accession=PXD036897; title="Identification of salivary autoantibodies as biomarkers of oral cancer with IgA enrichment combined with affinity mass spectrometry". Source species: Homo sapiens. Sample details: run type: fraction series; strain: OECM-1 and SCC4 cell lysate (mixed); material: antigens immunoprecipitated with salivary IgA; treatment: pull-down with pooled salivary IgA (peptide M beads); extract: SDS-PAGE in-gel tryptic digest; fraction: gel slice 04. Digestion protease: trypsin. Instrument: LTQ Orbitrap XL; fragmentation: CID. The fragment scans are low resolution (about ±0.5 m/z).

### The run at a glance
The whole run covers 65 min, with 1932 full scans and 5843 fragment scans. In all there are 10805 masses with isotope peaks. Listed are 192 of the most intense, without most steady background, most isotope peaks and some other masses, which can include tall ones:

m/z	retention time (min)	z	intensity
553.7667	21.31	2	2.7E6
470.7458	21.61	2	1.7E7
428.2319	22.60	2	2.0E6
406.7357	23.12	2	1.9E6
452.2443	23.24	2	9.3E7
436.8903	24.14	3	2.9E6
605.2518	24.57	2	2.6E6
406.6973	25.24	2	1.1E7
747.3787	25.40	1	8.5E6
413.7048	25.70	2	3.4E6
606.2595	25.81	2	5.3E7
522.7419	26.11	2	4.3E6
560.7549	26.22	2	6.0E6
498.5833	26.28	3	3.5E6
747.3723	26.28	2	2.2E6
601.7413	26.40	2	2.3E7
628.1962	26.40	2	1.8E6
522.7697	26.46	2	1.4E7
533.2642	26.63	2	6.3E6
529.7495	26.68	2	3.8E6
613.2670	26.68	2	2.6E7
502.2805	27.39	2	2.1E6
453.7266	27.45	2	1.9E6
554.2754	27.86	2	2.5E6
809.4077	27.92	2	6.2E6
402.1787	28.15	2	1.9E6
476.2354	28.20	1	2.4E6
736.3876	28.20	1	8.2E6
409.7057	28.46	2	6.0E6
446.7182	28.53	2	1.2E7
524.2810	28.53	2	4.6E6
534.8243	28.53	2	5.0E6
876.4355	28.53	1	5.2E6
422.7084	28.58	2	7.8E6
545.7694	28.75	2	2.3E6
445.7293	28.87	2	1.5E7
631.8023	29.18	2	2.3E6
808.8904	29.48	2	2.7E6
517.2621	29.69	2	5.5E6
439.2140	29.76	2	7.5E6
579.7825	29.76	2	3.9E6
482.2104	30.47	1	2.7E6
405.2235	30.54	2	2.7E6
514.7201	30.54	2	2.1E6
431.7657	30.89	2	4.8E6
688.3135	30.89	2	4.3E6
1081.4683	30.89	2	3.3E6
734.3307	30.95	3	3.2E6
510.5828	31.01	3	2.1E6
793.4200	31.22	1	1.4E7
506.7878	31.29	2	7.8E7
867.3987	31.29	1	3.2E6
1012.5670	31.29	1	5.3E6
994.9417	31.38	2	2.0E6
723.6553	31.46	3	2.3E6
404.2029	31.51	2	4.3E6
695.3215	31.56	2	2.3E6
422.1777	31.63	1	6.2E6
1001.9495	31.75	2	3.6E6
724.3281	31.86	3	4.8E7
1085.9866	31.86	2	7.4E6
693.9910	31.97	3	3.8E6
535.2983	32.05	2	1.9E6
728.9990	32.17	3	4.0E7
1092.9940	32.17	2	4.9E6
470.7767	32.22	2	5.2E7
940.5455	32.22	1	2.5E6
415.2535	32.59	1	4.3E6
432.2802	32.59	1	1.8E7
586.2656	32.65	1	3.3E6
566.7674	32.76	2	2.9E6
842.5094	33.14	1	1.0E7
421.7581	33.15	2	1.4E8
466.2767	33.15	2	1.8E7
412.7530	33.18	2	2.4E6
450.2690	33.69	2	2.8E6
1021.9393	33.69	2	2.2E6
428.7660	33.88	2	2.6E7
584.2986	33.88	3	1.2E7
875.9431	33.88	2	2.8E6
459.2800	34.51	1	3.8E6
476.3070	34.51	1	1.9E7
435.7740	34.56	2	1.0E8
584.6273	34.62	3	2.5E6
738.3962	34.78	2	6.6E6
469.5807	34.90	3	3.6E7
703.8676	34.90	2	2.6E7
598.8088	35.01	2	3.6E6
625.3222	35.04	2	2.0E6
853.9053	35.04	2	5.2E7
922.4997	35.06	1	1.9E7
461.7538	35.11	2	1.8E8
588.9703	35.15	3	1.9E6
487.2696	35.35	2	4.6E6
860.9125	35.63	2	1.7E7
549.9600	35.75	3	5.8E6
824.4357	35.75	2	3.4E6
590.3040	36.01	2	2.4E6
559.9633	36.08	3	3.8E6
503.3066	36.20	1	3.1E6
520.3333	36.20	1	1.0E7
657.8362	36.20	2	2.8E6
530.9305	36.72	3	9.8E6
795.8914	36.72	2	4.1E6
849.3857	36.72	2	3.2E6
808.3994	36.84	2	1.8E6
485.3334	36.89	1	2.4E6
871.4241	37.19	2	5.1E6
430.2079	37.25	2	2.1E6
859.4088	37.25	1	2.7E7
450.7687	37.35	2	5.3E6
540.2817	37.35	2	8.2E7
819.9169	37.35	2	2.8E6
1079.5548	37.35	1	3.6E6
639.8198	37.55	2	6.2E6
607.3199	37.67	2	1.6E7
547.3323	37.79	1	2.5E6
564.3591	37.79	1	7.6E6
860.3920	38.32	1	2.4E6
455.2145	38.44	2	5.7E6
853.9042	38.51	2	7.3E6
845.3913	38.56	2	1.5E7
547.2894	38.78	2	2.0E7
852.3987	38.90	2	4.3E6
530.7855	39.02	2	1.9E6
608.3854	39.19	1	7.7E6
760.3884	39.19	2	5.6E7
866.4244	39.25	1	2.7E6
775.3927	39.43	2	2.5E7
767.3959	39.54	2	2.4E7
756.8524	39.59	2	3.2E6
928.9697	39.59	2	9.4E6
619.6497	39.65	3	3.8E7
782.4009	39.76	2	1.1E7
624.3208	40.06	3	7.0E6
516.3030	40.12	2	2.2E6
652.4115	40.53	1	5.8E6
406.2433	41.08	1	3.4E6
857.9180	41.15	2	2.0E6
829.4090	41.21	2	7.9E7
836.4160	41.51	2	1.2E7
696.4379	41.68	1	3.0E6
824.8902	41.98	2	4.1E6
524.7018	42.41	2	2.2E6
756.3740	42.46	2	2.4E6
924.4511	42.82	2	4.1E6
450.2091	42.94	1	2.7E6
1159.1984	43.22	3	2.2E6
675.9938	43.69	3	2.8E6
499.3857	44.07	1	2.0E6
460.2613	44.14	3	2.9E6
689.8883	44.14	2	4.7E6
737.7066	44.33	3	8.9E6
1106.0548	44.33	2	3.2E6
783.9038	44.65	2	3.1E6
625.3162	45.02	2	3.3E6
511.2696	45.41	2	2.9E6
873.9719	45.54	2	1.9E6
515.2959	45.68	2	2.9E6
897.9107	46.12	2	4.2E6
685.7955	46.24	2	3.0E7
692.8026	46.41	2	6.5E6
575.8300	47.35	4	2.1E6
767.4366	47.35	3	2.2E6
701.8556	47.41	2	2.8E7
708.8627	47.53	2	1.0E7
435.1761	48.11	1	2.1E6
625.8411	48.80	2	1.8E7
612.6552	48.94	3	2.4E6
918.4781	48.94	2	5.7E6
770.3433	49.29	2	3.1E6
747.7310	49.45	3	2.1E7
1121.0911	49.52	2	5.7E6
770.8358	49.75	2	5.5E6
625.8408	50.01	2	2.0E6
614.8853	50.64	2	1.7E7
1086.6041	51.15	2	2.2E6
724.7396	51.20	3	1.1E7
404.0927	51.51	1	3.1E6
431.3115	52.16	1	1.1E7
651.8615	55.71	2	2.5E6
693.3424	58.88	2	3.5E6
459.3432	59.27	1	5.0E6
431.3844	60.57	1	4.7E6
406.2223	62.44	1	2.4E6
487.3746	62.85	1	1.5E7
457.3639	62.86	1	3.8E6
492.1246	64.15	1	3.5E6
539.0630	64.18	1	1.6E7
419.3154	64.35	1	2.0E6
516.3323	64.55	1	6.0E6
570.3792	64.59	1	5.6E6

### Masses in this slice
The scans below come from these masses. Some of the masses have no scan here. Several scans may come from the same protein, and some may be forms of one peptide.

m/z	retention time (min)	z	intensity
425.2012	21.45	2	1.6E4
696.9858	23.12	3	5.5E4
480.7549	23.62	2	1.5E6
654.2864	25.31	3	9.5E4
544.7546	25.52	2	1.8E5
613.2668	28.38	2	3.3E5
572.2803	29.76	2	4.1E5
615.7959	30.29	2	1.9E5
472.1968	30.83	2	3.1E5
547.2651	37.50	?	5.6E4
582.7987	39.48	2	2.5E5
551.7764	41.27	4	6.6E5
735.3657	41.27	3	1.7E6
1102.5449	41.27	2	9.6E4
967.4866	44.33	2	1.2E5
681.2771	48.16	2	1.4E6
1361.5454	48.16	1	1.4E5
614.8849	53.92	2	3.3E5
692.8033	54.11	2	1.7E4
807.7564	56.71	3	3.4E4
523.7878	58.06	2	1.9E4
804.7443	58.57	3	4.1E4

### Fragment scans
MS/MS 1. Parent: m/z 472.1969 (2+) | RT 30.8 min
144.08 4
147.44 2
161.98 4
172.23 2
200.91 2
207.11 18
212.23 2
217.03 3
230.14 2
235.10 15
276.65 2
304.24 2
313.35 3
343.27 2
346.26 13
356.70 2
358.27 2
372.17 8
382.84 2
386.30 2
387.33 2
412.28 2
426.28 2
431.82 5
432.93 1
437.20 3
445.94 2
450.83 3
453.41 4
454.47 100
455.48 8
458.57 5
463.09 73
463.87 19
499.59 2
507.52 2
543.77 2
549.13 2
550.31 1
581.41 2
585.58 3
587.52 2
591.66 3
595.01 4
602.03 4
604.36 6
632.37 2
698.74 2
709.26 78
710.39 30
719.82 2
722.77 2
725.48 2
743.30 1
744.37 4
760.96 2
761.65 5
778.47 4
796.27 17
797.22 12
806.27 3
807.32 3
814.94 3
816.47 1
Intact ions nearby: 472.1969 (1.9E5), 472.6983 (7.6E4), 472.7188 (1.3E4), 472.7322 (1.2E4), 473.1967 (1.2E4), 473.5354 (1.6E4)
Peak annotations: 709.26 [y6] | 796.27 [y7] | 235.10 [b2] | 346.26 [y6-H2O++] | 207.11 [a2] | 710.39 [y6 isotope]
Proposed sequence: M(ox)SDIC(cam)SSK - fairly confident
Protein: Trichoplein keratin filament-binding protein (TCHP, Q9BT92)

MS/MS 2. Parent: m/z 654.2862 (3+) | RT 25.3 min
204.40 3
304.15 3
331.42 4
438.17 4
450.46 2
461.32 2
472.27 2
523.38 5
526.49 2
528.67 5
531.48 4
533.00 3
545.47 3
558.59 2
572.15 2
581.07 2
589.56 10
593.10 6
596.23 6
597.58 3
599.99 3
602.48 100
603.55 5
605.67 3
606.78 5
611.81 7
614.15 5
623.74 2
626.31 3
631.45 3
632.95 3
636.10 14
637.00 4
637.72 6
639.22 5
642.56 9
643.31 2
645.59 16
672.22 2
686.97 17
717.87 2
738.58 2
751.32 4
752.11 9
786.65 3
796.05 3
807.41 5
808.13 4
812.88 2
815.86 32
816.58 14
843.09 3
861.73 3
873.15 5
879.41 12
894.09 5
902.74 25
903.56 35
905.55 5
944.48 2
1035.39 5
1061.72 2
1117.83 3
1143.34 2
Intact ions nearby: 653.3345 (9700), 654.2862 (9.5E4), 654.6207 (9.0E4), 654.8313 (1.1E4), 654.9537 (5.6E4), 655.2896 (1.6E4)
Peak annotations: 686.97 [y13++] | 751.32 [y14++] | 815.86 [y15++] | 902.74 [y16++] | 602.48 [y16+++] | 905.55 [b9] | 879.41 [b16++] | 672.22 [b6-H2O] | 636.10 [y6 or y12++]
Proposed sequence: GVC(pam)EETSGAYEKTDTDGK - tentative
Protein: Protein AMBP (AMBP, P02760), if the peptide is right

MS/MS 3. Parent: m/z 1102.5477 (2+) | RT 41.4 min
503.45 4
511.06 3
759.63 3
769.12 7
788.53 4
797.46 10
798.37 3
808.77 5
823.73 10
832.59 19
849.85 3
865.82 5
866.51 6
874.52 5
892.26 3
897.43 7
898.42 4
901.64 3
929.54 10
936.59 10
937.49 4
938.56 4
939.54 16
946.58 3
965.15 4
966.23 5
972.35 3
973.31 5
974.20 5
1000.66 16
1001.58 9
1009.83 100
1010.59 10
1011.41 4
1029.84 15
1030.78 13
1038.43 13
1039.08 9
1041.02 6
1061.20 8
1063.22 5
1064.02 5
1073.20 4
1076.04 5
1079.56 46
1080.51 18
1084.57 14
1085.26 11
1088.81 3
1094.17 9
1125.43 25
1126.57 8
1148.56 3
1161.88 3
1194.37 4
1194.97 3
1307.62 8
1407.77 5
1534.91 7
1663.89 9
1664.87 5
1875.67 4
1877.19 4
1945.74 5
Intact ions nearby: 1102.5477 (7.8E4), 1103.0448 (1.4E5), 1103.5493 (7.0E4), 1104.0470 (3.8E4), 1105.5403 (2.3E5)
Peak annotations: 503.45 [y4] | 788.53 [y6] | 1079.56 [y9] | 1307.62 [y11] | 1534.91 [y13] | 1663.89 [y14] | 832.59 [y14++] | 1009.83 [y18++] | 798.37 [b8] | 897.43 [b9] | 1125.43 [b11] | 1029.84 [b19++] | 823.73 [y14-H2O++] | 929.54 [y16-H2O++] | 1000.66 [y18-H2O++] | 898.42 [b9 isotope] | 1080.51 [y9 isotope] | 1126.57 [b11 isotope] | 1664.87 [y14 isotope]
Proposed sequence: ADAAPDEKVLDSGFREIENK - confident
Protein: Polymeric immunoglobulin receptor (PIGR, P01833)

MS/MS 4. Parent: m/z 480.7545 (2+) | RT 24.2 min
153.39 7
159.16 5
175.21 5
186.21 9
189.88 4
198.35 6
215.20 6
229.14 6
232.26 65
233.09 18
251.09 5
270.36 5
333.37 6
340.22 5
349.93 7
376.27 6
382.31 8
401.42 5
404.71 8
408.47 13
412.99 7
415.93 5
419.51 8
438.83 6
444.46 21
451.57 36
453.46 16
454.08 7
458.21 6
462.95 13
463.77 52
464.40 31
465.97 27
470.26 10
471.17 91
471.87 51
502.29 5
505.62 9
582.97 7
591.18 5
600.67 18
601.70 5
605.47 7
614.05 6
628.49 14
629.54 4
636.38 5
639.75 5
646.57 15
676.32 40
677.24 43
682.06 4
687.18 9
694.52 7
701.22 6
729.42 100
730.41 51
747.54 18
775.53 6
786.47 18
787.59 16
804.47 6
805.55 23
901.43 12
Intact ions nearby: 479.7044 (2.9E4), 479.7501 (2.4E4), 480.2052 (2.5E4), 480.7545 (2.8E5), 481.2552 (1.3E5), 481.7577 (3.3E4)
Peak annotations: 175.21 [y1] | 232.26 [y2] | 676.32 [y5] | 804.47 [y6] | 471.17 [b3] | 729.42 [b5] | 786.47 [b6] | 215.20 [y2-NH3] | 453.46 [b3-H2O] | 471.87 [parent-H2O++] | 159.16 [Imm-W] | 730.41 [b5 isotope]
Proposed sequence: RKWEEGR - confident
Protein: Glycogenin-2 (GYG2, O15488)

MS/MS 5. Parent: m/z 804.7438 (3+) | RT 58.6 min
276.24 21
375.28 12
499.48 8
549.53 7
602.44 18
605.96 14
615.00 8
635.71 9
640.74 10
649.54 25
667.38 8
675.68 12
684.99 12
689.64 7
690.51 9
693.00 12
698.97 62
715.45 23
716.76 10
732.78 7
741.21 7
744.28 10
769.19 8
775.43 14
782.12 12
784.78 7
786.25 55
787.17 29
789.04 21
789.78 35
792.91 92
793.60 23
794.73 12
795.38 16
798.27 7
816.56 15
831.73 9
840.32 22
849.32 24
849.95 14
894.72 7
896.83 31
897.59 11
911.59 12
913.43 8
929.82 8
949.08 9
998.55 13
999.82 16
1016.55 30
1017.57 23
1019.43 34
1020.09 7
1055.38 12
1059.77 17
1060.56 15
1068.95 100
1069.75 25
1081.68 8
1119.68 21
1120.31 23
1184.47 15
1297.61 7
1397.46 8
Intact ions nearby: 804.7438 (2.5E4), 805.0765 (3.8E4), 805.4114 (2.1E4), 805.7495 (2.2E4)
Peak annotations: 276.24 [y2] | 375.28 [y3] | 602.44 [y5] | 715.45 [y6] | 816.56 [y7] | 929.82 [y8] | 1016.55 [y9] | 615.00 [y11++] | 693.00 [y12++] | 793.60 [y14++] | 1184.47 [b10] | 1297.61 [b11] | 649.54 [b11++] | 698.97 [b12++] | 1019.43 [b18++] | 1068.95 [b19++] | 1119.68 [b20++] | 911.59 [y8-H2O] | 998.55 [y9-H2O] | 549.53 [y10-H2O++] | 605.96 [y11-H2O++] | 789.78 [b14-H2O++] | 896.83 [b16-H2O++] | 913.43 [a8] | 849.32 [b15++ or y15-H2O++] | 1017.57 [y9 isotope]
Proposed sequence: AFVNC(triox)DENSRLVSLTLNLVTR - leaning
Protein: Polymeric immunoglobulin receptor (PIGR, P01833), if the peptide is right

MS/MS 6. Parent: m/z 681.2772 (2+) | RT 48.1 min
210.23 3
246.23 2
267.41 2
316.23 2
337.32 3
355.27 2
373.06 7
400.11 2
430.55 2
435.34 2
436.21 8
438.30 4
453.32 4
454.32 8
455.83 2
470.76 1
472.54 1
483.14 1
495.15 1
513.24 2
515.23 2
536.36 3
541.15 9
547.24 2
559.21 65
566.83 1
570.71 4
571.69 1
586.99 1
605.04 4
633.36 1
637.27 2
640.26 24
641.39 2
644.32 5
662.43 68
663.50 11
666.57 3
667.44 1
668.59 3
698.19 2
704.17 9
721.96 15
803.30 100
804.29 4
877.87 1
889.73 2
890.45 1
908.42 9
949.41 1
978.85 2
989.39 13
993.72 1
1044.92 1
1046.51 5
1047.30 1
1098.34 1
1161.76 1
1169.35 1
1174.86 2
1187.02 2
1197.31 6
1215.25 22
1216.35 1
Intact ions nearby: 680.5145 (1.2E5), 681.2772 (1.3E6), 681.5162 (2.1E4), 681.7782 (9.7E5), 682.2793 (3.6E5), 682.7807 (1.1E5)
Peak annotations: 454.32 [y4] | 640.26 [y5] | 803.30 [y6] | 989.39 [y7] | 1046.51 [y8] | 373.06 [b4] | 559.21 [b5] | 721.96 [b6] | 908.42 [b7] | 1215.25 [b10] | 436.21 [y4-H2O] | 541.15 [b5-H2O] | 704.17 [b6-H2O] | 1197.31 [b10-H2O] | 641.39 [y5 isotope] | 804.29 [y6 isotope] | 1216.35 [b10 isotope]
Proposed sequence: ADEGWYWC(triox)GVK - fairly confident
Protein: Polymeric immunoglobulin receptor (PIGR, P01833)

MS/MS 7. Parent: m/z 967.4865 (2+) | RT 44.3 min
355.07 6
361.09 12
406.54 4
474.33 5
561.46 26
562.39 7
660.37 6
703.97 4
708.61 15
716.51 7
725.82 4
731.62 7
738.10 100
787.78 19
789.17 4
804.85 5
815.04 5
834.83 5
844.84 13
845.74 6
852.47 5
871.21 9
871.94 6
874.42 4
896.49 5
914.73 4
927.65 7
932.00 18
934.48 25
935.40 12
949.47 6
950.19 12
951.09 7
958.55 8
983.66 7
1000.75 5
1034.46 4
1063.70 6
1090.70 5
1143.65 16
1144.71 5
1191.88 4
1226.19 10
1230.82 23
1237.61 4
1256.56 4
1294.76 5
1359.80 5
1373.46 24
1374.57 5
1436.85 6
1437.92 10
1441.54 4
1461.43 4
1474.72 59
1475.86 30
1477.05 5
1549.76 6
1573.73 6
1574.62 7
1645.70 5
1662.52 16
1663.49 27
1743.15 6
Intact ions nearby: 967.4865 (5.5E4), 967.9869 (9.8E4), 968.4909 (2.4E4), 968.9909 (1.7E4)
Peak annotations: 708.61 [y6] | 934.48 [y8] | 1063.70 [y9] | 1474.72 [y13] | 738.10 [y13++] | 1573.73 [y14] | 787.78 [y14++] | 361.09 [b3] | 871.21 [b8] | 1226.19 [b11] | 1549.76 [b14] | 1662.52 [b15] | 1645.70 [b15-NH3] | 958.55 [parent-H2O++] | 935.40 [y8 isotope] | 1475.86 [y13 isotope] | 1574.62 [y14 isotope]
Proposed sequence: GE(me)C(cam)VPGEQEPEPILIPR - fairly confident
Protein: Protein AMBP (AMBP, P02760)

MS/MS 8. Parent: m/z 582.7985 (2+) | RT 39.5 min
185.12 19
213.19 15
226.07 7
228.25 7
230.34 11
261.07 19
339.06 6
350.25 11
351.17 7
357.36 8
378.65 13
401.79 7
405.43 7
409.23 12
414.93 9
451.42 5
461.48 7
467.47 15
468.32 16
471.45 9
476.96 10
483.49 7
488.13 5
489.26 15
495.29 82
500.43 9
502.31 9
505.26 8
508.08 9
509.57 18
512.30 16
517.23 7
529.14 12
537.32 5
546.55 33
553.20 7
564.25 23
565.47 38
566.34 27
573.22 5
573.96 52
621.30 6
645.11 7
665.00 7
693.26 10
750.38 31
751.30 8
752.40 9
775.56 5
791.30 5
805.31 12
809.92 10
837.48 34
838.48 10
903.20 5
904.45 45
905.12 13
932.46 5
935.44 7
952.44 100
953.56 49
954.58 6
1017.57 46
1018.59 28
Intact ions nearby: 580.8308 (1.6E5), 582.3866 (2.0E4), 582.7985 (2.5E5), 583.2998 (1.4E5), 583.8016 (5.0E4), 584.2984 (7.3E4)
Peak annotations: 261.07 [y2] | 693.26 [y5] | 750.38 [y6] | 837.48 [y7] | 952.44 [y8] | 476.96 [y8++] | 213.19 [b2] | 775.56 [b7] | 904.45 [b8] | 1017.57 [b9] | 935.44 [y8-NH3] | 185.12 [a2] | 573.96 [parent-H2O++] | 751.30 [y6 isotope] | 838.48 [y7 isotope] | 953.56 [y8 isotope] | 1018.59 [b9 isotope]
Proposed sequence: VLDSGFREIE - confident
Protein: Polymeric immunoglobulin receptor (PIGR, P01833)

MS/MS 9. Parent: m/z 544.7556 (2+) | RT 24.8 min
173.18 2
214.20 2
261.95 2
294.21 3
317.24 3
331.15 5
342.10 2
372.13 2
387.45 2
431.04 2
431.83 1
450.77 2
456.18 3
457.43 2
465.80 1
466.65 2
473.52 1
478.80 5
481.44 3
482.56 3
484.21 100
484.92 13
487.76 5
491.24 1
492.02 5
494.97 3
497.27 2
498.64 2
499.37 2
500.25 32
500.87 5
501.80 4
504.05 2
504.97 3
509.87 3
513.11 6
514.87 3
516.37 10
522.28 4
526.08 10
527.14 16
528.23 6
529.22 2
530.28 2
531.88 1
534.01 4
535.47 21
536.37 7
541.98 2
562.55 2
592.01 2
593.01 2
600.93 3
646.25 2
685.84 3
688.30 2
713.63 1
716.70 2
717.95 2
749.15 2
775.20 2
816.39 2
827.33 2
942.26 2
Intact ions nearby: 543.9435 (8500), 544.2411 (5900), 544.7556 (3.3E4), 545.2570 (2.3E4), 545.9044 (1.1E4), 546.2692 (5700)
Peak annotations: 484.21 [y4] | 516.37 [b5-H2O] | 535.47 [parent-H2O++]
Proposed sequence: VAESM(ox)APDPR - leaning
Protein: Serine/threonine-protein kinase LMTK1 (AATK, Q6ZMQ8), if the peptide is right

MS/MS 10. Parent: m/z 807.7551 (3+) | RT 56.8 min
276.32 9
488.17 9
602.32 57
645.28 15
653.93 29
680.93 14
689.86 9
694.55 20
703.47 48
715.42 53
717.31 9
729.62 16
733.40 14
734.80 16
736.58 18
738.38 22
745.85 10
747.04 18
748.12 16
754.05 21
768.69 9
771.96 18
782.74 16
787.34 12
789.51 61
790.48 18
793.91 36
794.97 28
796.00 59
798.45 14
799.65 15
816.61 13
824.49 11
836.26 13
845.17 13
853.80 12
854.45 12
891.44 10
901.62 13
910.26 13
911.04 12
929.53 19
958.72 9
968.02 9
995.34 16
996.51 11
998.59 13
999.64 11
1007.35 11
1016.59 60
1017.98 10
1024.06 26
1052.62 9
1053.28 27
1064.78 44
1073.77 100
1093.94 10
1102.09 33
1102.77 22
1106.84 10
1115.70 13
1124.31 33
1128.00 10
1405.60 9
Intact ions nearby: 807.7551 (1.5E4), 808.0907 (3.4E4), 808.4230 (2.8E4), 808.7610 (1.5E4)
Peak annotations: 276.32 [y2] | 488.17 [y4] | 602.32 [y5] | 715.42 [y6] | 816.61 [y7] | 929.53 [y8] | 1016.59 [y9] | 1115.70 [y10] | 736.58 [y13++] | 793.91 [y14++] | 1052.62 [y18++] | 1102.09 [y19++] | 836.26 [b7] | 653.93 [b11++] | 1405.60 [b12] | 703.47 [b12++] | 747.04 [b13++] | 853.80 [b15++] | 1024.06 [b18++] | 1073.77 [b19++] | 1124.31 [b20++] | 798.45 [y7-H2O] | 998.59 [y9-H2O] | 901.62 [b16-H2O++] | 1064.78 [b19-H2O++]
Proposed sequence: AFVNC(cam)DENSRLVSLTLNLVTR - confident
Protein: Polymeric immunoglobulin receptor (PIGR, P01833)

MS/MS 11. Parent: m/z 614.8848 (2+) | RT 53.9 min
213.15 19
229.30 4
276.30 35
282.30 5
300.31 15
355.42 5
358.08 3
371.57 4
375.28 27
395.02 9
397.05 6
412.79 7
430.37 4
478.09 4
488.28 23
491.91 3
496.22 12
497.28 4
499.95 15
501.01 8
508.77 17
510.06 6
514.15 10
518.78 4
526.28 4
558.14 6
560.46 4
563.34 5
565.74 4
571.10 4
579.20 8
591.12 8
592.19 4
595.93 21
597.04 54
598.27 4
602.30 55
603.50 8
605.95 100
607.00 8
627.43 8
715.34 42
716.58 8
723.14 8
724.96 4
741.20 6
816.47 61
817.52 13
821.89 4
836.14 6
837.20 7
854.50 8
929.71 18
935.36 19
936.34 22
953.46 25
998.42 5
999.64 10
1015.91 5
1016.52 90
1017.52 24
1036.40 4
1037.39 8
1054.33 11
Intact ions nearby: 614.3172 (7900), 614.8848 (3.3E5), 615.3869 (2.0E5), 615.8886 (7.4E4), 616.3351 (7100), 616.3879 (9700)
Compared with scan 10, this peptide measures about 1192.49 Da lighter. Recurring here: that scan's y2, y4, y5, y6, y7, y8 and y9. Moved by the same mass: scan 10's b12 to 213.15 (b2 here).
Peak annotations: 276.30 [y2] | 375.28 [y3] | 488.28 [y4] | 602.30 [y5] | 715.34 [y6] | 816.47 [y7] | 929.71 [y8] | 1016.52 [y9] | 508.77 [y9++] | 213.15 [b2] | 300.31 [b3] | 514.15 [b5] | 627.43 [b6] | 854.50 [b8] | 953.46 [b9] | 999.64 [y9-NH3] | 499.95 [y9-H2O++] | 282.30 [b3-H2O] | 496.22 [b5-H2O] | 605.95 [parent-H2O++] | 497.28 [b5-H2O isotope] | 603.50 [y5 isotope] | 817.52 [y7 isotope] | 1017.52 [y9 isotope]
Proposed sequence: LVSLTLNLVTR - confident
Protein: Polymeric immunoglobulin receptor (PIGR, P01833)

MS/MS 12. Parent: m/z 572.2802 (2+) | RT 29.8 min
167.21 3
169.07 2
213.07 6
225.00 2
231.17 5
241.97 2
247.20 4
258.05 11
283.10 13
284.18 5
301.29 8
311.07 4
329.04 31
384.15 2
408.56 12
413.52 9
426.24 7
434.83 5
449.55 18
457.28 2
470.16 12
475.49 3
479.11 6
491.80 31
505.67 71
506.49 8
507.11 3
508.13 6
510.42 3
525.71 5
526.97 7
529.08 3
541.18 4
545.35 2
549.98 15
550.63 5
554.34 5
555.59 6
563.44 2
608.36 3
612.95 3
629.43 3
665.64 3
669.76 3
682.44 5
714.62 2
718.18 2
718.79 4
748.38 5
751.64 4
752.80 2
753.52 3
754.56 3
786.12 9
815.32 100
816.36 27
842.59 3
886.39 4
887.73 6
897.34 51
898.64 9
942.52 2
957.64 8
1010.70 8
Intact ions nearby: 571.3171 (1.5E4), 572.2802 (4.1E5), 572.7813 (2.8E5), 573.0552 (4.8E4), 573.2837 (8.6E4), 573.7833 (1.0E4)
Peak annotations: 247.20 [y2] | 815.32 [y7] | 408.56 [y7++] | 886.39 [y8] | 258.05 [b3] | 329.04 [b4] | 426.24 [b5] | 541.18 [b6] | 897.34 [b9] | 505.67 [b10++] | 457.28 [y4-NH3] | 470.16 [y9-H2O++] | 169.07 [b2-H2O] | 311.07 [b4-H2O] | 816.36 [y7 isotope]
Proposed sequence: ADAAPDEKVLD - confident
Protein: Polymeric immunoglobulin receptor (PIGR, P01833)

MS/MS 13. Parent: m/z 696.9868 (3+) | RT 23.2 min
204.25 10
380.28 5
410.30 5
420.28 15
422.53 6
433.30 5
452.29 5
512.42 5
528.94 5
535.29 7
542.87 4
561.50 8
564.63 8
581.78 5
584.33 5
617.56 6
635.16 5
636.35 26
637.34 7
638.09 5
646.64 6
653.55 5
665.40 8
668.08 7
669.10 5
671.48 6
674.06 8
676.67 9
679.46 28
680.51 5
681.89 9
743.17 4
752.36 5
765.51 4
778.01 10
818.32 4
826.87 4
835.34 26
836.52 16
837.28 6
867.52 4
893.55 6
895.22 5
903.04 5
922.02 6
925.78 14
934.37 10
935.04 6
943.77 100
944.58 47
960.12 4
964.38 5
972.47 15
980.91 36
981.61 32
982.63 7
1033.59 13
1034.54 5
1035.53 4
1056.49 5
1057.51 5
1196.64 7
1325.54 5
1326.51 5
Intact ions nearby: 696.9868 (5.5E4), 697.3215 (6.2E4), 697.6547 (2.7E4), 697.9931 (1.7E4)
Peak annotations: 204.25 [y2] | 420.28 [y4] | 535.29 [y5] | 636.35 [y6] | 893.55 [y8] | 1056.49 [y9] | 528.94 [y9++] | 564.63 [y10++] | 903.04 [y16++] | 980.91 [y18++] | 818.32 [b7] | 1033.59 [b10] | 1196.64 [b11] | 1325.54 [b12] | 778.01 [b14++] | 835.34 [b15++] | 943.77 [b17++] | 637.34 [y6 isotope] | 1034.54 [b10 isotope]
Proposed sequence: KGVC(pam)EETSGAYEKTDTDGK - leaning
Protein: Protein AMBP (AMBP, P02760), if the peptide is right

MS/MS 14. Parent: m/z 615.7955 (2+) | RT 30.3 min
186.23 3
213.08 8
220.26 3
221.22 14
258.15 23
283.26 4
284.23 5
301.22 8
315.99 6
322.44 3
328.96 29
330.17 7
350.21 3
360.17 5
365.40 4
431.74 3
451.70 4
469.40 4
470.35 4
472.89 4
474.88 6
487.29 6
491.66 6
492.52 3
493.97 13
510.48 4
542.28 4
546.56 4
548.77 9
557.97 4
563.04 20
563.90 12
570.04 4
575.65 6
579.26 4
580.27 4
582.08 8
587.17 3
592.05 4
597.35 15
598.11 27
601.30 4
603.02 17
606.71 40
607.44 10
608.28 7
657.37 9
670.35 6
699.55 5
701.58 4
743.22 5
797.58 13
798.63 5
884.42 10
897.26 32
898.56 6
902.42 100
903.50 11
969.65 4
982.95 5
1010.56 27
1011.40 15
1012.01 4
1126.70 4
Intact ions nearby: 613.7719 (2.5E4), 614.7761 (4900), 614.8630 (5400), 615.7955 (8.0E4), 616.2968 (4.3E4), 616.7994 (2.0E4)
Compared with scan 12, this peptide measures about 87.03 Da heavier. Recurring here: that scan's b3, b4 and b9. Shifted by that mass, divided by the ion's charge: that scan's y7 to 902.42 (y8 here), y7++ to 451.70 (y8++ here).
Peak annotations: 221.22 [y2] | 902.42 [y8] | 451.70 [y8++] | 487.29 [y9++] | 580.27 [y11++] | 258.15 [b3] | 328.96 [b4] | 670.35 [b7] | 897.26 [b9] | 1010.56 [b10] | 884.42 [y8-H2O] | 301.22 [a4] | 606.71 [parent-H2O++] | 903.50 [y8 isotope] | 1011.40 [b10 isotope]
Proposed sequence: ADAAPDEKVLDS - confident
Protein: Polymeric immunoglobulin receptor (PIGR, P01833)

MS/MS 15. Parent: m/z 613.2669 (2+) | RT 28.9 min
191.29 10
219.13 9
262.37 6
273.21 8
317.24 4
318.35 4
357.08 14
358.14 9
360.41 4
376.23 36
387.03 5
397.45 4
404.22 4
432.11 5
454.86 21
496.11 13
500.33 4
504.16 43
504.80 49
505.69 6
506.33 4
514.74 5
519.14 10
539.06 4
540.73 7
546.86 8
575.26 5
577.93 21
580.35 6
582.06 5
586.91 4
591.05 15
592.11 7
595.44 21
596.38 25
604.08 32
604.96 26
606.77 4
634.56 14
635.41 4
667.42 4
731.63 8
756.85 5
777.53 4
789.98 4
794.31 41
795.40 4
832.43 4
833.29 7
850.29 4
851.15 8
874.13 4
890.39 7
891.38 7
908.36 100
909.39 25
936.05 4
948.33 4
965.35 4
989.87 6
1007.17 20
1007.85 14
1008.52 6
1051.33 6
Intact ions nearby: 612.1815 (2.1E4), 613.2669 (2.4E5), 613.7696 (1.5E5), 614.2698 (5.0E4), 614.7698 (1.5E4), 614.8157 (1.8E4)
Peak annotations: none
Proposed sequence: no peptide assigned

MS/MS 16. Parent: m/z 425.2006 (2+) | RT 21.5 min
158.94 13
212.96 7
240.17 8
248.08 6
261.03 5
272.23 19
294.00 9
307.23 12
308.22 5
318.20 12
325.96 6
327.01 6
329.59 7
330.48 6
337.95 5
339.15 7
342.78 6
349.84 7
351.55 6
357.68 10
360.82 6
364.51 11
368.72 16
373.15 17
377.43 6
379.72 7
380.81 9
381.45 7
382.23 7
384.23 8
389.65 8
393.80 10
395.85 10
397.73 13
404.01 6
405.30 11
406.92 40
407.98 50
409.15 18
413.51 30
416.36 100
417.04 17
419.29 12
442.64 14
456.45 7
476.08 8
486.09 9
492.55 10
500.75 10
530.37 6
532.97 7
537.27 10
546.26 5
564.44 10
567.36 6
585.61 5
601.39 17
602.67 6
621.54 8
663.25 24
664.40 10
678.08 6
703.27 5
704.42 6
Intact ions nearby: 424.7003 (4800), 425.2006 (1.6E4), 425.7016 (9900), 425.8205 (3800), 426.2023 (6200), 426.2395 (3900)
Peak annotations: 405.30 [y3] | 546.26 [b5] | 416.36 [parent-H2O++]
Proposed sequence: ELDSTER - tentative
Protein: Inositol 1,4,5-trisphosphate-gated calcium channel ITPR3 (ITPR3, Q14573) (or a close relative), if the peptide is right

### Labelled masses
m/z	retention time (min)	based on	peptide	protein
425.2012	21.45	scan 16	ELDSTER (uncertain)	ITPR3 (or a close relative), if the peptide is right
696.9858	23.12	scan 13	KGVC(pam)EETSGAYEKTDTDGK (uncertain)	AMBP, if the peptide is right
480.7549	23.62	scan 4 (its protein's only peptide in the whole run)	RKWEEGR	GYG2 (rests on one peptide)
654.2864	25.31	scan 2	GVC(pam)EETSGAYEKTDTDGK (only a guess)	AMBP, if the peptide is right
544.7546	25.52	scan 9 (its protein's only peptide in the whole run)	VAESM(ox)APDPR (uncertain)	AATK, if the peptide is right (rests on one peptide)
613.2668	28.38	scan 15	not assigned	-
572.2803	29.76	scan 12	ADAAPDEKVLD	PIGR
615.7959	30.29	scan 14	ADAAPDEKVLDS	PIGR
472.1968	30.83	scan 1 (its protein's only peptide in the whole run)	M(ox)SDIC(cam)SSK	TCHP (rests on one peptide)
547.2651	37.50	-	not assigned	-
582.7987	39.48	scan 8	VLDSGFREIE	PIGR
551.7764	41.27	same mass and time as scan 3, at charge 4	ADAAPDEKVLDSGFREIENK	PIGR
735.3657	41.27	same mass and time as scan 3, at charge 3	ADAAPDEKVLDSGFREIENK	PIGR
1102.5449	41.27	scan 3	ADAAPDEKVLDSGFREIENK	PIGR
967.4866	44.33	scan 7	GE(me)C(cam)VPGEQEPEPILIPR	AMBP
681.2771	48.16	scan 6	ADEGWYWC(triox)GVK	PIGR
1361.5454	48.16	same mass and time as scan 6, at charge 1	ADEGWYWC(triox)GVK	PIGR
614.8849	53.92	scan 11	LVSLTLNLVTR	PIGR
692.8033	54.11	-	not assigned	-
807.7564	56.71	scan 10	AFVNC(cam)DENSRLVSLTLNLVTR	PIGR
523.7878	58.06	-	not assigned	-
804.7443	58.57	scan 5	AFVNC(triox)DENSRLVSLTLNLVTR (uncertain)	PIGR, if the peptide is right

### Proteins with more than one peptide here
- Scans 3, 6, 8, 10, 11, 12 and 14: 7 peptides of Polymeric immunoglobulin receptor (PIGR, P01833). These scans cover residues 516-547 and 578-597 of its 764 residues. Scan 5 may belong here too.